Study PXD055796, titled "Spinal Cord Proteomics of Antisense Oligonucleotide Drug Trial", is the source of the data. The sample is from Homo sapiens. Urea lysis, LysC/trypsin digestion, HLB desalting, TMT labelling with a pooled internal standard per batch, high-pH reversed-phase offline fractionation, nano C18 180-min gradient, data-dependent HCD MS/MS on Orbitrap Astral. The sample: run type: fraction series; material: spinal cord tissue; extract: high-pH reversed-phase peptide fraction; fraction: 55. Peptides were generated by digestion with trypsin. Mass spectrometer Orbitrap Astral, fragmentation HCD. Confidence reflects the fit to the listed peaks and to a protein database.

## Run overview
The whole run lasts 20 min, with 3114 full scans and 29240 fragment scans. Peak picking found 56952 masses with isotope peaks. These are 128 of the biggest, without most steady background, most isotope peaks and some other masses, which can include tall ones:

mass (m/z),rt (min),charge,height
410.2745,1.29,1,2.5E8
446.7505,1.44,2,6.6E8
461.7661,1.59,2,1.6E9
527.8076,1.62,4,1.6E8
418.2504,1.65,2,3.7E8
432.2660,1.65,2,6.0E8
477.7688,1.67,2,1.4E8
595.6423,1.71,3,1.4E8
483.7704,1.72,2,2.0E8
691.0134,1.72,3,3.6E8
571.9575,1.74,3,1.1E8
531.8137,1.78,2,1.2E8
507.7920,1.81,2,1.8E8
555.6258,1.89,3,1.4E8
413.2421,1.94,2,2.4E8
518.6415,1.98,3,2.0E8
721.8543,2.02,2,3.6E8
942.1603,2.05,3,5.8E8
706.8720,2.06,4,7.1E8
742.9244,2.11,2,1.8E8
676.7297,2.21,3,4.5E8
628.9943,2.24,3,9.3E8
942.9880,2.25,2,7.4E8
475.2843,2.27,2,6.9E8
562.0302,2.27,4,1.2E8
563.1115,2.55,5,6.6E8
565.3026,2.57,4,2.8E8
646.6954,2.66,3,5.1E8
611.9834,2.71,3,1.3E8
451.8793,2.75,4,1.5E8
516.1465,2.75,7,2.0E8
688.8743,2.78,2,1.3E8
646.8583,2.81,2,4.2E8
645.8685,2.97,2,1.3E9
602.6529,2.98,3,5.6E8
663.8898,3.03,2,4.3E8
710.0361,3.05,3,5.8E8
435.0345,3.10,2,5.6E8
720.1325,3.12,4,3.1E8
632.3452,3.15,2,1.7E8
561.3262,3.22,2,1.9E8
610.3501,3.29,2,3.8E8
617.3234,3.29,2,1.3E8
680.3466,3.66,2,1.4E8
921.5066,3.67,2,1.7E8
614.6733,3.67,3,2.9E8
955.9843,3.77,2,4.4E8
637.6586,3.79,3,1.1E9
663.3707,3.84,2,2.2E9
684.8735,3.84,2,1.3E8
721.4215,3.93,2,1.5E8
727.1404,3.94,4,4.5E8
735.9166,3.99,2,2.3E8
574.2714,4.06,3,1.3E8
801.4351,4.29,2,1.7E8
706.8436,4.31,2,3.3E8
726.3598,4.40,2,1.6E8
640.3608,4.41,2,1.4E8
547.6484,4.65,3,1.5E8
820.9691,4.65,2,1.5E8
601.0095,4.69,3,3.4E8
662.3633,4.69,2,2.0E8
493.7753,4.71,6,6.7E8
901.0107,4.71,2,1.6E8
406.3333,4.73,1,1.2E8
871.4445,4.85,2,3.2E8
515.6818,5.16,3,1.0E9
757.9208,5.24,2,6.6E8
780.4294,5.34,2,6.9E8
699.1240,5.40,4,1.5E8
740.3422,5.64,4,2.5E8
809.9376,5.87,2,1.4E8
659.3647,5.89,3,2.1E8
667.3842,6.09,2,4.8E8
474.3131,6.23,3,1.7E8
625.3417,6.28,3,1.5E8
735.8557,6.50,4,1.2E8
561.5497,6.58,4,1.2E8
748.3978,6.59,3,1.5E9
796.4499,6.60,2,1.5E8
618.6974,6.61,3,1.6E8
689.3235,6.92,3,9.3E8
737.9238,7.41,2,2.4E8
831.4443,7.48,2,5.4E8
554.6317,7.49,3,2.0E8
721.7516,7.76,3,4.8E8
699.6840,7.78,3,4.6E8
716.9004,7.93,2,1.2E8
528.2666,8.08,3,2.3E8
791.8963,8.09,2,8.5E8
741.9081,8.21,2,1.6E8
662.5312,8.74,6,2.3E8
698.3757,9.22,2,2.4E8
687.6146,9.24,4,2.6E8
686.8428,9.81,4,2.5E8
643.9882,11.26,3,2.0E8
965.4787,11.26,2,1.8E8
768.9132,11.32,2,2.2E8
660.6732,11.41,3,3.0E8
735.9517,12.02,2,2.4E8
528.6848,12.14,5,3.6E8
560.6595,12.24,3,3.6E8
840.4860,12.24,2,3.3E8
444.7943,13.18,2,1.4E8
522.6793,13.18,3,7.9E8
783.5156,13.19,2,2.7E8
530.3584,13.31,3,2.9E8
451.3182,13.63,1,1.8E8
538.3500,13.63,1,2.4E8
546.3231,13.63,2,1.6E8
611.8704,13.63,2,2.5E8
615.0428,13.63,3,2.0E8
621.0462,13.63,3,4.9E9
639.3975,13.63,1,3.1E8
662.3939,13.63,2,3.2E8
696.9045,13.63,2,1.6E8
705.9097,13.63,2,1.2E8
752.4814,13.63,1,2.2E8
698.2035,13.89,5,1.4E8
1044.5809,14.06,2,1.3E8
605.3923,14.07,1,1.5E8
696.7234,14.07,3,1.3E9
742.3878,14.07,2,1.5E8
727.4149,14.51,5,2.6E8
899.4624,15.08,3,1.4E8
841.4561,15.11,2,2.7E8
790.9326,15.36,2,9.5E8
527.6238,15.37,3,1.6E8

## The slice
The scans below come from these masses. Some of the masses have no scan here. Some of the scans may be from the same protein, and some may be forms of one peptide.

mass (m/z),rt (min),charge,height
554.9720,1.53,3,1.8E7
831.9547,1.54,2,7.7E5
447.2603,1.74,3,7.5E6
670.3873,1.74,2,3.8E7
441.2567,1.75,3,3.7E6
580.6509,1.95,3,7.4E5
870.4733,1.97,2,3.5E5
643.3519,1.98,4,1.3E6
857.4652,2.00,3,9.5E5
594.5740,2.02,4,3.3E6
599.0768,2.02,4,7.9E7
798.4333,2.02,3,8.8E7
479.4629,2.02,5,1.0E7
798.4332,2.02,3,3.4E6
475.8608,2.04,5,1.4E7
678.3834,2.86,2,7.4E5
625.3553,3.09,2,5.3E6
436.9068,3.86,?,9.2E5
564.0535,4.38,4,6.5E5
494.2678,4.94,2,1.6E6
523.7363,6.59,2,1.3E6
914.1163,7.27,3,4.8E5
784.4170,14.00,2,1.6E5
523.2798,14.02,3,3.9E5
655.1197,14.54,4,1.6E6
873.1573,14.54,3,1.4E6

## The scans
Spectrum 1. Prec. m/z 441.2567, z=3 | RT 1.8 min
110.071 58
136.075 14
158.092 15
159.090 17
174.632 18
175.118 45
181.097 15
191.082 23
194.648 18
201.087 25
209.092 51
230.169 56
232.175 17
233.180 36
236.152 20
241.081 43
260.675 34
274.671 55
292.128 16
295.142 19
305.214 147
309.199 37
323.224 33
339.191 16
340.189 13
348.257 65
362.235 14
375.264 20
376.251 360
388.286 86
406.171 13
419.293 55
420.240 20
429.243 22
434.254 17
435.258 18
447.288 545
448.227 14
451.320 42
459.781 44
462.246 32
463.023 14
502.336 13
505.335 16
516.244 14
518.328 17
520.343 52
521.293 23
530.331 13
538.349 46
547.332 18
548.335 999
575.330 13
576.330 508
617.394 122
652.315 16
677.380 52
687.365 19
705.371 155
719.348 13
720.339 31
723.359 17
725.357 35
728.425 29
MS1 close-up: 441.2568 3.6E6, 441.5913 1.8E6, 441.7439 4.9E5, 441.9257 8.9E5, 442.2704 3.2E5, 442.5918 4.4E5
Marked peaks:
* 201.09 = internal AE
* 260.68 = y2++
* 305.21 = whole tag
* 309.20 = y3++
* 348.26 = a1
* 376.25 = b1
* 419.29 = a2
* 435.26 = precursor-H2O+++
* 447.29 = b2
* 451.32 = y1
* 502.34 = y2-H2O
* 520.34 = y2
* 548.34 = a3
* 576.33 = b3
* 617.39 = y3
* 677.38 = a4
* 687.37 = b4-H2O
* 705.37 = b4
* 728.43 = y4-H2O
Assignment: (tmtpro)-AAEEPS(-h2o)K(tmtpro)
Estimated probability: 90%
Protein: Myristoylated alanine-rich C-kinase substrate (MARCKS, P29966)

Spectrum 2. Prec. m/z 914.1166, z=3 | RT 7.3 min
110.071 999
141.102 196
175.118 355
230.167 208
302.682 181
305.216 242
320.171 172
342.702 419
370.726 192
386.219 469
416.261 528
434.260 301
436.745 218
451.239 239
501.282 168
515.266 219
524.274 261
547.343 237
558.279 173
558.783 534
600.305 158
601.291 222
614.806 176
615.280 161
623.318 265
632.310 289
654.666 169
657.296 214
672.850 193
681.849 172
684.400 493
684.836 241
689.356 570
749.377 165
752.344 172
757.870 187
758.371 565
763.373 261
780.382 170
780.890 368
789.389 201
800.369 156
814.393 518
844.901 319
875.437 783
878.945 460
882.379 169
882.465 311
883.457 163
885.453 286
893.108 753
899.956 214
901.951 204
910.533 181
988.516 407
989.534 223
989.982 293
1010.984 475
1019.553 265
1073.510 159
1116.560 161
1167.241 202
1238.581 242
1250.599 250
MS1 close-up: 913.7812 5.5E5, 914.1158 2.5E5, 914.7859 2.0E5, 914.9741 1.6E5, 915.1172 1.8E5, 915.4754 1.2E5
Marked peaks:
* 110.07 = immonium H
* 175.12 = y1
* 305.22 = whole tag
* 342.70 = b3++
* 386.22 = b4++
* 416.26 = y3
* 434.26 = b1
* 515.27 = b6-H2O++
* 524.27 = b6++
* 547.34 = b2
* 558.78 = b7-H2O++
* 600.31 = y5-H2O
* 601.29 = y5-NH3
* 632.31 = b8++
* 672.85 = b9-H2O++
* 681.85 = b9++
* 684.40 = b3
* 689.36 = y6
* 875.44 = y7
* 882.47 = b5-H2O
* 988.52 = y8
* 1116.56 = b7-H2O
Assignment: (tmtpro)-ELHSEFSEVM(ox)NEIWASDQIR
Estimated probability: 90%
Protein: Trifunctional enzyme subunit alpha, mitochondrial (HADHA, P40939)

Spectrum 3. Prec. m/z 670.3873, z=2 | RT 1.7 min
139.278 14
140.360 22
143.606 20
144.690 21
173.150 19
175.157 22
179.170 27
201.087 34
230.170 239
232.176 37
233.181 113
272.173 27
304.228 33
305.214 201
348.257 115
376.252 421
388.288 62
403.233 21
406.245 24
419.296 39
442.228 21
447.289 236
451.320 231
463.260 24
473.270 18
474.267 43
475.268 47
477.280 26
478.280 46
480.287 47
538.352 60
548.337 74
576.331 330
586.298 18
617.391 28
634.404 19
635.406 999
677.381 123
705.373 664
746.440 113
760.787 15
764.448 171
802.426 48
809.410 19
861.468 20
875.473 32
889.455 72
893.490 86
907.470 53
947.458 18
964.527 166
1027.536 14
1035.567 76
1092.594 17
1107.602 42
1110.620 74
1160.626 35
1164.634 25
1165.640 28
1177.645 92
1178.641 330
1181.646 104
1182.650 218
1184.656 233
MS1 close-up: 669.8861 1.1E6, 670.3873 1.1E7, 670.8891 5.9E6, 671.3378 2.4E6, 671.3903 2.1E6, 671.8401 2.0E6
Against scan 1, the neutral mass is about 18.01 Da heavier. The peaks in common include scan 1's b1, b2, b3, b4 and y1. Shifted by that mass: that scan's y2 to 538.35, y3 to 635.41.
Marked peaks:
* 201.09 = internal AE
* 305.21 = whole tag
* 348.26 = a1
* 376.25 = b1
* 419.30 = a2
* 447.29 = b2
* 451.32 = y1
* 538.35 = y2
* 548.34 = a3
* 576.33 = b3
* 617.39 = y3-H2O
* 635.41 = y3
* 677.38 = a4
* 705.37 = b4
* 746.44 = y4-H2O
* 764.45 = y4
* 802.43 = b5
* 861.47 = a6
* 875.47 = y5-H2O
* 889.46 = b6
* 893.49 = y5
* 964.53 = y6
Assignment: (tmtpro)-AAEEPSK(tmtpro)
Estimated probability: 99%
Protein: Myristoylated alanine-rich C-kinase substrate (MARCKS, P29966)

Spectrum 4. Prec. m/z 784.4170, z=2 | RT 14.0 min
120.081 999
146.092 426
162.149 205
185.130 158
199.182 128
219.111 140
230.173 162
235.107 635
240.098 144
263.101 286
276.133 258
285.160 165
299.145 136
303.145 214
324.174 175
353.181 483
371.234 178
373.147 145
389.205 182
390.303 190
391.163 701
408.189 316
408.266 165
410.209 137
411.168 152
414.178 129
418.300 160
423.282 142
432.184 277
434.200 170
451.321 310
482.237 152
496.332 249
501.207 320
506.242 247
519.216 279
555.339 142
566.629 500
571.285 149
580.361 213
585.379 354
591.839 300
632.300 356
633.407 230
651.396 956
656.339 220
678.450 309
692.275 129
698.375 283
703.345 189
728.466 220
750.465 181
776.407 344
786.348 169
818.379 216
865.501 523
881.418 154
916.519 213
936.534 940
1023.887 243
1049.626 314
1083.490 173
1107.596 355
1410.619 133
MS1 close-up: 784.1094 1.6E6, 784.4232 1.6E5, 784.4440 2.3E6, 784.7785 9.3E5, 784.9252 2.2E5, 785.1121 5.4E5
Marked peaks:
* 120.08 = immonium F
* 185.13 = internal LA
* 235.11 = a2
* 263.10 = b2
* 276.13 = internal FQ
* 373.15 = b3-H2O
* 391.16 = b3
* 451.32 = y1
* 501.21 = b4-H2O
* 519.22 = b4
* 580.36 = y2
* 632.30 = b5
* 651.40 = y3
* 703.35 = b6
* 750.47 = y4
* 818.38 = b7
* 865.50 = y5
* 936.53 = y6
* 1049.63 = y7
Assignment: DFQQLADVAEK(tmtpro)
Estimated probability: 99%
Protein: Maturin (MTURN, Q8N3F0)

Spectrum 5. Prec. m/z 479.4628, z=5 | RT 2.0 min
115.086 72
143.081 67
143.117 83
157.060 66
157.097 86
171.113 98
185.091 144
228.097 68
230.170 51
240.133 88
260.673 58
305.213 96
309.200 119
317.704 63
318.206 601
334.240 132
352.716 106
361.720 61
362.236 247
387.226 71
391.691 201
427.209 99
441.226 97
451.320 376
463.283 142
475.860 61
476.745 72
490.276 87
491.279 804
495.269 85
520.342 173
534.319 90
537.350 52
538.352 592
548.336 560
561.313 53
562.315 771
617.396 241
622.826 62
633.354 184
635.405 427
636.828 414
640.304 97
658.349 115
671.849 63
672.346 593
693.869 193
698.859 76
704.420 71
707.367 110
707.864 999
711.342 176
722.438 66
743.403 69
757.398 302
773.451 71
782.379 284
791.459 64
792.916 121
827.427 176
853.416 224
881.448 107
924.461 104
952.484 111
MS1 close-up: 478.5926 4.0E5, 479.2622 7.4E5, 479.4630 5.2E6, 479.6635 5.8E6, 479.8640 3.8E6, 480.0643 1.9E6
Marked peaks:
* 115.09 = internal AA-CO
* 143.08 = internal AA
* 143.12 = internal AV-CO
* 157.10 = internal SP-CO
* 171.11 = internal AV
* 185.09 = internal SP
* 260.67 = y2-H2O++
* 305.21 = whole tag
* 309.20 = y3-H2O++
* 318.21 = y3++
* 334.24 = a1
* 352.72 = y4-H2O++
* 361.72 = y4++
* 362.24 = b1
* 451.32 = y1
* 463.28 = a2
* 475.86 = precursor-H2O^5
* 491.28 = b2
* 495.27 = b7++
* 520.34 = y2-H2O
* 534.32 = a3
* 538.35 = y2
* 562.32 = b3
* 617.40 = y3-H2O
* 633.35 = b4
* 635.41 = y3
* 636.83 = b10++
* 672.35 = b11++
* 698.86 = b12-H2O++
* 704.42 = y4-H2O
* 707.86 = b12++
* 722.44 = y4
* 757.40 = b13++
* 791.46 = y5-H2O
* 792.92 = b14++
* 827.43 = b15-H2O++
Assignment: (tmtpro)-GEAAAERPGEAAVASSPSK(tmtpro)
Estimated probability: 99%
Protein: Myristoylated alanine-rich C-kinase substrate (MARCKS, P29966)

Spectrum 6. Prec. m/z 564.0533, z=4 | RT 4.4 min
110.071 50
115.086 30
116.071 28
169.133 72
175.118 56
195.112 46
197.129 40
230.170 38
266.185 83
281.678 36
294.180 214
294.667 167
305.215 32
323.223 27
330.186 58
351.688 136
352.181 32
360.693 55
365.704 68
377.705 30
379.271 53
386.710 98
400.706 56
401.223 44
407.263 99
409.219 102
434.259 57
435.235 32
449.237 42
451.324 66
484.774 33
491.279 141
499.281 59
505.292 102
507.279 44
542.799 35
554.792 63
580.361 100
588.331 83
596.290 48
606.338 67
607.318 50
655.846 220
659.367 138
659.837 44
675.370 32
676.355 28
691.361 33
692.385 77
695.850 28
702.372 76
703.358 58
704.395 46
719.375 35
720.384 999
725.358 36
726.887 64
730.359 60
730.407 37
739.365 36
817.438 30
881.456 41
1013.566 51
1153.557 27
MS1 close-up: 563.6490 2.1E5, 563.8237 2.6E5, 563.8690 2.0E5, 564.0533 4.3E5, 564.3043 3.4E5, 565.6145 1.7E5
Marked peaks: -
Assignment: no confident match

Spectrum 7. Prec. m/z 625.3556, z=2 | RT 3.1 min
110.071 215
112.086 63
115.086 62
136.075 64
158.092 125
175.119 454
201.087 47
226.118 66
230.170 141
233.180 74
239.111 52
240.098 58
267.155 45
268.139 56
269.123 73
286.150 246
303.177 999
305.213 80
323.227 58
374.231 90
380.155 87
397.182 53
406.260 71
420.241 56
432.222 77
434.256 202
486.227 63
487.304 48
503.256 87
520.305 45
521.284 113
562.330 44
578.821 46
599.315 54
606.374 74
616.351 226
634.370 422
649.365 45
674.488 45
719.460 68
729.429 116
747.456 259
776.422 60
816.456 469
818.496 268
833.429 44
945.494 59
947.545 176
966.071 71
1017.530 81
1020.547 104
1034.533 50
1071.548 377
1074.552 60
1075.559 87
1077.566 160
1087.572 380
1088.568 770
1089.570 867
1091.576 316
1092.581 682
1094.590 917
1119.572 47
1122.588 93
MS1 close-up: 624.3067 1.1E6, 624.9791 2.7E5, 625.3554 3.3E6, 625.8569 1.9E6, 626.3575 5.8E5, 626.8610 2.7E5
Marked peaks:
* 112.09 = immonium R-NH3
* 158.09 = y1-NH3
* 175.12 = y1
* 286.15 = y2-NH3
* 303.18 = y2
* 305.21 = whole tag
* 406.26 = a1
* 432.22 = y3
* 434.26 = b1
* 486.23 = y4-NH3
* 503.26 = y4
* 521.28 = b2
* 599.32 = y5-NH3
* 606.37 = a3
* 616.35 = y5
* 634.37 = b3
* 719.46 = a4
* 729.43 = y6
* 747.46 = b4
* 816.46 = y7
* 818.50 = b5
* 947.55 = b6
Assignment: (tmtpro)-ESLLAEQR
Estimated probability: 99%
Protein: Nucleoprotein TPR (TPR, P12270)

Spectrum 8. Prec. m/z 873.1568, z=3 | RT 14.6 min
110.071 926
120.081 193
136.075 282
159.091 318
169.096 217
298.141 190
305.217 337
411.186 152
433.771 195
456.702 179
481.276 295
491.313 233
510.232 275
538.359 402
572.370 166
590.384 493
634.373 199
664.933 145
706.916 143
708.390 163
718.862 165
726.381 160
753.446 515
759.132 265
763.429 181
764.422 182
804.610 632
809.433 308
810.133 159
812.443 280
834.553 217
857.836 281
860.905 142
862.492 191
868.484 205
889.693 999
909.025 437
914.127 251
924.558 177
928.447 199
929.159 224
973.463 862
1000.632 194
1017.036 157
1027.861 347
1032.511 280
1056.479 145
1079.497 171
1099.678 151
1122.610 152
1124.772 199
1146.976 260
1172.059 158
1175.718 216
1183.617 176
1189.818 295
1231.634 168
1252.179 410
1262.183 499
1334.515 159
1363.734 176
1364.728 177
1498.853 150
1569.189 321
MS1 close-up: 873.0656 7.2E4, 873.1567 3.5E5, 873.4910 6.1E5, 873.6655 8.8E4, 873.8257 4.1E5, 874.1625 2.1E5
Marked peaks:
* 110.07 = immonium H
* 136.08 = immonium Y
* 159.09 = immonium W
* 305.22 = whole tag
* 491.31 = b2
* 538.36 = y2
* 572.37 = b3-H2O
* 590.38 = b3
* 753.45 = b4
* 809.43 = b11++
* 812.44 = y11++
* 1099.68 = y7
* 1363.73 = b9-H2O
* 1364.73 = b9-NH3
Assignment: (tmtpro)-VSVYLQNWSHVLSYVSK(tmtpro)
Estimated probability: 90%
Protein: COP9 signalosome complex subunit 1 (GPS1, Q13098)

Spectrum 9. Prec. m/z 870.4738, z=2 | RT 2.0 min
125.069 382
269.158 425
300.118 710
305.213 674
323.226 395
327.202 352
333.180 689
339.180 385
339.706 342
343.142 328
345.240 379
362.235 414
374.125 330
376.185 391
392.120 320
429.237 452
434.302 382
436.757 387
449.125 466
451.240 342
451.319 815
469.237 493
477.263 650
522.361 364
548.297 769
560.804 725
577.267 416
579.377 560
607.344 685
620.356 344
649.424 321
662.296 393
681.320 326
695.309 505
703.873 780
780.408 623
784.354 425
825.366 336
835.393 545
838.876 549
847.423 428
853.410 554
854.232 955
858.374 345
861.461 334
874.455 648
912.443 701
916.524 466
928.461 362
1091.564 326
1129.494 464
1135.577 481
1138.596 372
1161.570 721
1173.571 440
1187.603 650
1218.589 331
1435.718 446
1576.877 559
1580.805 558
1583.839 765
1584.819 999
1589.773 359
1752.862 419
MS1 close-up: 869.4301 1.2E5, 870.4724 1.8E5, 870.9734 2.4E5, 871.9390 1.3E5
Marked peaks:
* 305.21 = whole tag
* 362.24 = b1
* 451.32 = y1
* 477.26 = b2
* 522.36 = y2
* 548.30 = b3
* 579.38 = y3
* 861.46 = precursor-H2O++
* 874.46 = b7
* 1161.57 = b10
* 1218.59 = b11
Assignment: (tmtpro)-GDASPAAAESGAK(tmtpro)
Estimated probability: 98%
Protein: Myristoylated alanine-rich C-kinase substrate (MARCKS, P29966)

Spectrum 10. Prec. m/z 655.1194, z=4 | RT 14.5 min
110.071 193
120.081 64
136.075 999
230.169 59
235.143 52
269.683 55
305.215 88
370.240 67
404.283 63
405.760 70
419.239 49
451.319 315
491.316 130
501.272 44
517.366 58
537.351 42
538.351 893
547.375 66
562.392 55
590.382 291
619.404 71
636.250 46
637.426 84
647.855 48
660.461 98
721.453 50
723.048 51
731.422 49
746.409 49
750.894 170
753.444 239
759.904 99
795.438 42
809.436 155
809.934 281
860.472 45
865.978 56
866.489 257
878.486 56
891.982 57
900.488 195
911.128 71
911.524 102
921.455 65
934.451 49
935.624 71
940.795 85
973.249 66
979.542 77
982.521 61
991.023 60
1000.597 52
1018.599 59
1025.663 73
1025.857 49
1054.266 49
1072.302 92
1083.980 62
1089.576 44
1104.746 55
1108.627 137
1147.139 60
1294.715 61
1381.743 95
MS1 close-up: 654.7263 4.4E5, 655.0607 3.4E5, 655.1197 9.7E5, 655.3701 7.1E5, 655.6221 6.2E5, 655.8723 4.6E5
Same neutral mass as scan 8, at another charge and at about the same time. Shared peaks include that scan's b2, b3, b4, b11++ and y2.
Marked peaks:
* 110.07 = immonium H
* 136.08 = immonium Y
* 269.68 = y2++
* 305.22 = whole tag
* 404.28 = b1
* 451.32 = y1
* 491.32 = b2
* 538.35 = y2
* 562.39 = a3
* 590.38 = b3
* 619.40 = y3-H2O
* 637.43 = y3
* 746.41 = y10-H2O++
* 750.89 = b10-H2O++
* 753.44 = b4
* 759.90 = b10++
* 809.44 = b11++
* 809.93 = b11++ isotope
* 865.98 = b12++
* 900.49 = b13-H2O++
* 982.52 = b14-NH3++
* 991.02 = b14++
* 1000.60 = y6
* 1108.63 = b7
* 1294.72 = b8
* 1381.74 = b9
Assignment: (tmtpro)-VSVYLQNWSHVLSYVSK(tmtpro)
Estimated probability: 99%
Protein: COP9 signalosome complex subunit 1 (GPS1, Q13098)

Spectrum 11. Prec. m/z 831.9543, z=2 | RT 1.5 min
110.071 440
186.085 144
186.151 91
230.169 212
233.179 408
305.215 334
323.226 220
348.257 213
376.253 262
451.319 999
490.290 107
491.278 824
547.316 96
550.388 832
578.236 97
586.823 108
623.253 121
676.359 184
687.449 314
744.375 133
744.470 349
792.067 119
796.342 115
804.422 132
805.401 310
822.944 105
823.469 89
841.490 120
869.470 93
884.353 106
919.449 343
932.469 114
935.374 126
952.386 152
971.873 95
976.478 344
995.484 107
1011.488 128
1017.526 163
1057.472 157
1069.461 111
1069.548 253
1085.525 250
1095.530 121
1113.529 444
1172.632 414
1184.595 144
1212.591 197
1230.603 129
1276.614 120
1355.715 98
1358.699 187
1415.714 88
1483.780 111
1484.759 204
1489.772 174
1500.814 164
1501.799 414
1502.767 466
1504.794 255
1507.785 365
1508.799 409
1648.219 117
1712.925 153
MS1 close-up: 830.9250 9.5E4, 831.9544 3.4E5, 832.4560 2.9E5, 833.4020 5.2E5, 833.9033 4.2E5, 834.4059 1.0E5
Marked peaks:
* 110.07 = immonium H
* 305.22 = whole tag
* 348.26 = a1
* 376.25 = b1
* 451.32 = y1
* 491.28 = b2
* 550.39 = y2
* 586.82 = y8++
* 676.36 = b4
* 687.45 = y3
* 744.47 = y4
* 805.40 = b5
* 822.94 = precursor-H2O++
* 841.49 = y5-NH3
* 919.45 = b6
* 976.48 = b7
* 1085.53 = a8
* 1095.53 = b8-H2O
* 1113.53 = b8
* 1172.63 = y8
* 1184.60 = a9
* 1212.59 = b9
Assignment: (tmtpro)-AN(deam)GQENGHVK(tmtpro)
Estimated probability: 99%
Protein: Myristoylated alanine-rich C-kinase substrate (MARCKS, P29966) (or a close relative)

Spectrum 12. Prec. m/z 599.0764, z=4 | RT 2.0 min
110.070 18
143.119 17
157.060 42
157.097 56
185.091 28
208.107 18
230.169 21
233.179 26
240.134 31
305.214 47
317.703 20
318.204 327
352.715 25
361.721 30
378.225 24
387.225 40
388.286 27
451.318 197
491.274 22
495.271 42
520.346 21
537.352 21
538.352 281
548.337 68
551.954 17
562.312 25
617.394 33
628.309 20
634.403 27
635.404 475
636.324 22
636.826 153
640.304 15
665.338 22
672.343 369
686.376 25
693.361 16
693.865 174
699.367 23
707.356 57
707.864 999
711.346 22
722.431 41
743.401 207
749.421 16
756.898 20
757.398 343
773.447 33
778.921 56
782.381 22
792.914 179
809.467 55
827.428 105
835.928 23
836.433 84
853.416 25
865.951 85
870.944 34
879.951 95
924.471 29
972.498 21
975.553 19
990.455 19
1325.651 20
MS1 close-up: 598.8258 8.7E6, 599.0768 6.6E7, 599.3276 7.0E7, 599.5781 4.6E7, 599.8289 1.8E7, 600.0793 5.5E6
The same neutral mass as scan 5, in a different charge state and at about the same time. The peaks in common include scan 5's b13++, b14++, y1, y2, y3, y3++, y4 and y4++.
Marked peaks:
* 157.10 = internal SP-CO
* 185.09 = internal SP
* 305.21 = whole tag
* 318.20 = y3++
* 352.72 = y4-H2O++
* 361.72 = y4++
* 451.32 = y1
* 491.27 = b2
* 495.27 = b7++
* 520.35 = y2-H2O
* 538.35 = y2
* 562.31 = b3
* 617.39 = y3-H2O
* 628.31 = b10-NH3++
* 635.40 = y3
* 636.83 = b10++
* 672.34 = b11++
* 686.38 = b5-H2O
* 707.86 = b12++
* 722.43 = y4
* 757.40 = b13++
* 792.91 = b14++
* 809.47 = y5
* 827.43 = b15-H2O++
* 836.43 = b15++
* 870.94 = b16-H2O++
* 879.95 = b16++
* 972.50 = b7-NH3
Assignment: (tmtpro)-GEAAAERPGEAAVASSPSK(tmtpro)
Estimated probability: 99%
Protein: Myristoylated alanine-rich C-kinase substrate (MARCKS, P29966)

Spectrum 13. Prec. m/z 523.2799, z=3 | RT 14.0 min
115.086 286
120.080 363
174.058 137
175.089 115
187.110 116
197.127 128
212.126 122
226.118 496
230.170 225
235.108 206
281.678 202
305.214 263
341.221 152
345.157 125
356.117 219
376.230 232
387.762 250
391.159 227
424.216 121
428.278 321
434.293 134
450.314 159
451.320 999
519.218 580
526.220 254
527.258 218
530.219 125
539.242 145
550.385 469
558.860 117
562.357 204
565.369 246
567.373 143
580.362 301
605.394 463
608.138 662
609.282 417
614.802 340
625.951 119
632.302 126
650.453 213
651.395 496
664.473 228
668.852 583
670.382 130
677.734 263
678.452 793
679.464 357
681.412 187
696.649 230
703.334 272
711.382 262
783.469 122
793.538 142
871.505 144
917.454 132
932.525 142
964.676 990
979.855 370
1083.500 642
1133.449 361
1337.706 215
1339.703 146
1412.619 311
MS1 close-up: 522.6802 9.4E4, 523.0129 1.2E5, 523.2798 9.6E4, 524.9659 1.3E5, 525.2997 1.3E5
Same neutral mass as scan 4, at another charge and at about the same time. Shared peaks include that scan's b3, b4, b5, b6, y1, y2 and y3.
Marked peaks:
* 120.08 = immonium F
* 235.11 = a2
* 281.68 = y2-H2O++
* 305.21 = whole tag
* 391.16 = b3
* 434.29 = y1-NH3
* 451.32 = y1
* 519.22 = b4
* 562.36 = y2-H2O
* 580.36 = y2
* 632.30 = b5
* 651.40 = y3
* 703.33 = b6
Assignment: DFQQLADVAEK(tmtpro)
Estimated probability: 99%
Protein: Maturin (MTURN, Q8N3F0)

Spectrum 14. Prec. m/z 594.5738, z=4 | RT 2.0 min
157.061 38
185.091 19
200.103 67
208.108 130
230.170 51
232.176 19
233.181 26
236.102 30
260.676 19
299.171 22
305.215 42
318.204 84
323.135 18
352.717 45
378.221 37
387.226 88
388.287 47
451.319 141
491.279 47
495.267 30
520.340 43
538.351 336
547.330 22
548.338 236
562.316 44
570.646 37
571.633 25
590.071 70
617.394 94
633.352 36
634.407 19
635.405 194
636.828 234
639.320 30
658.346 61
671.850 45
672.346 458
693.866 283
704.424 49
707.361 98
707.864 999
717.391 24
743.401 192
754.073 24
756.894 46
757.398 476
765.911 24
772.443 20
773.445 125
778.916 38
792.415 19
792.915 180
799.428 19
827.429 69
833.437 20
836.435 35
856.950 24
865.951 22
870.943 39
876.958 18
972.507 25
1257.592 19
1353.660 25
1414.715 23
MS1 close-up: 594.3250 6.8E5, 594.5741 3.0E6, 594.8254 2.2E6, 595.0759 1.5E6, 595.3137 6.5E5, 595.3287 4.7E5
Compared with scan 12, the neutral mass is about 18.01 Da lighter. Recurring here: scan 12's b12++, b13++, b14++, b15++, y1, y2, y3 and y3++. Shifted by that mass, divided by the ion's charge: that scan's b16++ to 870.94, y4 to 704.42, y4++ to 352.72.
Marked peaks:
* 157.06 = internal SS(-h2o)
* 185.09 = internal PS
* 260.68 = y2-H2O++
* 305.22 = whole tag
* 318.20 = y3++
* 352.72 = y4++
* 387.23 = y5-H2O++
* 451.32 = y1
* 491.28 = b2
* 495.27 = b7++
* 520.34 = y2-H2O
* 538.35 = y2
* 562.32 = b3
* 590.07 = precursor-H2O++++
* 617.39 = y3-H2O
* 633.35 = b4
* 635.41 = y3
* 636.83 = b10++
* 672.35 = b11++
* 704.42 = y4
* 707.86 = b12++
* 757.40 = b13++
* 773.45 = y5-H2O
* 792.92 = b14++
* 827.43 = b15-H2O++
* 833.44 = b6
* 836.44 = b15++
* 870.94 = b16++
* 972.51 = b7-NH3
* 1414.72 = b12
Assignment: (tmtpro)-GEAAAERPGEAAVASS(-h2o)PSK(tmtpro)
Estimated probability: 85%
Other contenders: something else, 15%
Protein: Myristoylated alanine-rich C-kinase substrate (MARCKS, P29966)

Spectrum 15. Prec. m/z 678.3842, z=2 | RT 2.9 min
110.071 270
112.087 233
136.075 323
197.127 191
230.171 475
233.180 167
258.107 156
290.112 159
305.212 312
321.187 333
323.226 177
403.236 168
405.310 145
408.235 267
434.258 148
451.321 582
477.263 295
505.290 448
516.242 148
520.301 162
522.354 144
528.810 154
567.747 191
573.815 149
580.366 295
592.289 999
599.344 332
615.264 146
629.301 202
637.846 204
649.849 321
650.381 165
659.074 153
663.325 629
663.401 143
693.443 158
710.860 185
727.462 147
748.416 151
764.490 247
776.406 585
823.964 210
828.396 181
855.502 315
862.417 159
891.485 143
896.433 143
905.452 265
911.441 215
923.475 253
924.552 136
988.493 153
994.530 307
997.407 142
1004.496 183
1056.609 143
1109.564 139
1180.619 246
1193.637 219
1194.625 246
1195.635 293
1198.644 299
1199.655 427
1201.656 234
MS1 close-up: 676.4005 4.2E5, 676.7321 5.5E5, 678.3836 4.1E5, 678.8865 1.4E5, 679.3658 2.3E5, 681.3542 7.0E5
Marked peaks:
* 305.21 = whole tag
* 451.32 = y1
* 477.26 = b2
* 580.37 = y2
* 592.29 = b3
* 663.33 = b4
* 693.44 = y3
* 748.42 = a5
* 764.49 = y4
* 776.41 = b5
* 905.45 = b6
* 994.53 = y6
Assignment: (tmtpro)-GDDALEK(tmtpro)
Estimated probability: 99%
Protein: Phosphoserine aminotransferase (PSAT1, Q9Y617)

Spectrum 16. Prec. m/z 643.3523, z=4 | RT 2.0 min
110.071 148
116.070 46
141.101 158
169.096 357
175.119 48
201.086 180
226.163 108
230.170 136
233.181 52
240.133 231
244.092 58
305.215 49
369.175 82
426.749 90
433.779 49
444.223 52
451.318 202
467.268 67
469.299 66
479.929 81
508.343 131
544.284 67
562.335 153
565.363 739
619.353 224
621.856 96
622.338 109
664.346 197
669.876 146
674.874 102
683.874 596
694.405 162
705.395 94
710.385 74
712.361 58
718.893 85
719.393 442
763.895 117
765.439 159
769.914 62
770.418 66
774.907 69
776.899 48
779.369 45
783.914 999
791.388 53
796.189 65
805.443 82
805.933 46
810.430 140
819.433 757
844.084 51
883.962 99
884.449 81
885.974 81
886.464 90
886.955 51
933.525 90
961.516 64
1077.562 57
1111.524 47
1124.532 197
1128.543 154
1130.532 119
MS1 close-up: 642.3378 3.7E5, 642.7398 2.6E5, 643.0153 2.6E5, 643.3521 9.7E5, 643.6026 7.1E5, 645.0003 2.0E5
Marked peaks:
* 141.10 = internal AP-CO
* 169.10 = internal AP
* 201.09 = internal EA
* 226.16 = y1++
* 240.13 = internal APA
* 244.09 = internal GEG
* 305.22 = whole tag
* 369.18 = internal AEAP
* 433.78 = b2++
* 451.32 = y1
* 467.27 = y7++
* 469.30 = b3++
* 508.34 = y2
* 562.34 = b5++
* 565.36 = y3
* 619.35 = b7++
* 674.87 = b8-H2O++
* 683.87 = b8++
* 694.41 = y4
* 710.39 = b9-H2O++
* 719.39 = b9++
* 765.44 = y5
* 774.91 = b10-H2O++
* 783.91 = b10++
* 810.43 = b11-H2O++
* 819.43 = b11++
* 933.53 = y7
Assignment: (tmtpro)-K(tmtpro)EAGEGGEAEAPAAEGGK(tmtpro)
Estimated probability: 99%
Protein: Myristoylated alanine-rich C-kinase substrate (MARCKS, P29966)

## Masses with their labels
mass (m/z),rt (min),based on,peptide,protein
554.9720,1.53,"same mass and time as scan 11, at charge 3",(tmtpro)-AN(deam)GQENGHVK(tmtpro),MARCKS (or a close relative)
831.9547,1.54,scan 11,(tmtpro)-AN(deam)GQENGHVK(tmtpro),MARCKS (or a close relative)
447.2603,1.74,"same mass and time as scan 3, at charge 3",(tmtpro)-AAEEPSK(tmtpro),MARCKS
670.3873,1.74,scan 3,(tmtpro)-AAEEPSK(tmtpro),MARCKS
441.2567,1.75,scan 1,(tmtpro)-AAEEPS(-h2o)K(tmtpro),MARCKS
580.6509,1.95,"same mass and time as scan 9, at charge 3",(tmtpro)-GDASPAAAESGAK(tmtpro),MARCKS
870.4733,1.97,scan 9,(tmtpro)-GDASPAAAESGAK(tmtpro),MARCKS
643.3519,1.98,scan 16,(tmtpro)-K(tmtpro)EAGEGGEAEAPAAEGGK(tmtpro),MARCKS
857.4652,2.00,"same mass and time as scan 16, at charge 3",(tmtpro)-K(tmtpro)EAGEGGEAEAPAAEGGK(tmtpro),MARCKS
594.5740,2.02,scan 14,(tmtpro)-GEAAAERPGEAAVASS(-h2o)PSK(tmtpro),MARCKS
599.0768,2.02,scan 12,(tmtpro)-GEAAAERPGEAAVASSPSK(tmtpro),MARCKS
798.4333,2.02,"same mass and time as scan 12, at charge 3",(tmtpro)-GEAAAERPGEAAVASSPSK(tmtpro),MARCKS
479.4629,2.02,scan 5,(tmtpro)-GEAAAERPGEAAVASSPSK(tmtpro),MARCKS
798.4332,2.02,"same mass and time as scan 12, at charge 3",(tmtpro)-GEAAAERPGEAAVASSPSK(tmtpro),MARCKS
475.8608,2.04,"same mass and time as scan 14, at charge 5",(tmtpro)-GEAAAERPGEAAVASS(-h2o)PSK(tmtpro),MARCKS
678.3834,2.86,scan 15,(tmtpro)-GDDALEK(tmtpro),PSAT1
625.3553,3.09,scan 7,(tmtpro)-ESLLAEQR,TPR
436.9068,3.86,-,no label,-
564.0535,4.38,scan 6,no label,-
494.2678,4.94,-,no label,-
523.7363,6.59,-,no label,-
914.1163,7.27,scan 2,(tmtpro)-ELHSEFSEVM(ox)NEIWASDQIR,HADHA
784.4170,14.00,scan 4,DFQQLADVAEK(tmtpro),MTURN
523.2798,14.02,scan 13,DFQQLADVAEK(tmtpro),MTURN
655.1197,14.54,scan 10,(tmtpro)-VSVYLQNWSHVLSYVSK(tmtpro),GPS1
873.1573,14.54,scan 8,(tmtpro)-VSVYLQNWSHVLSYVSK(tmtpro),GPS1

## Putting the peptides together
- Scans 1, 3, 5, 9, 11, 12, 14 and 16: 5 peptides of Myristoylated alanine-rich C-kinase substrate (MARCKS, P29966). These scans cover residues 12-40, 43-55, 176-193 and 257-263 of its 332 residues. 1 of the peptides could also come from a close relative.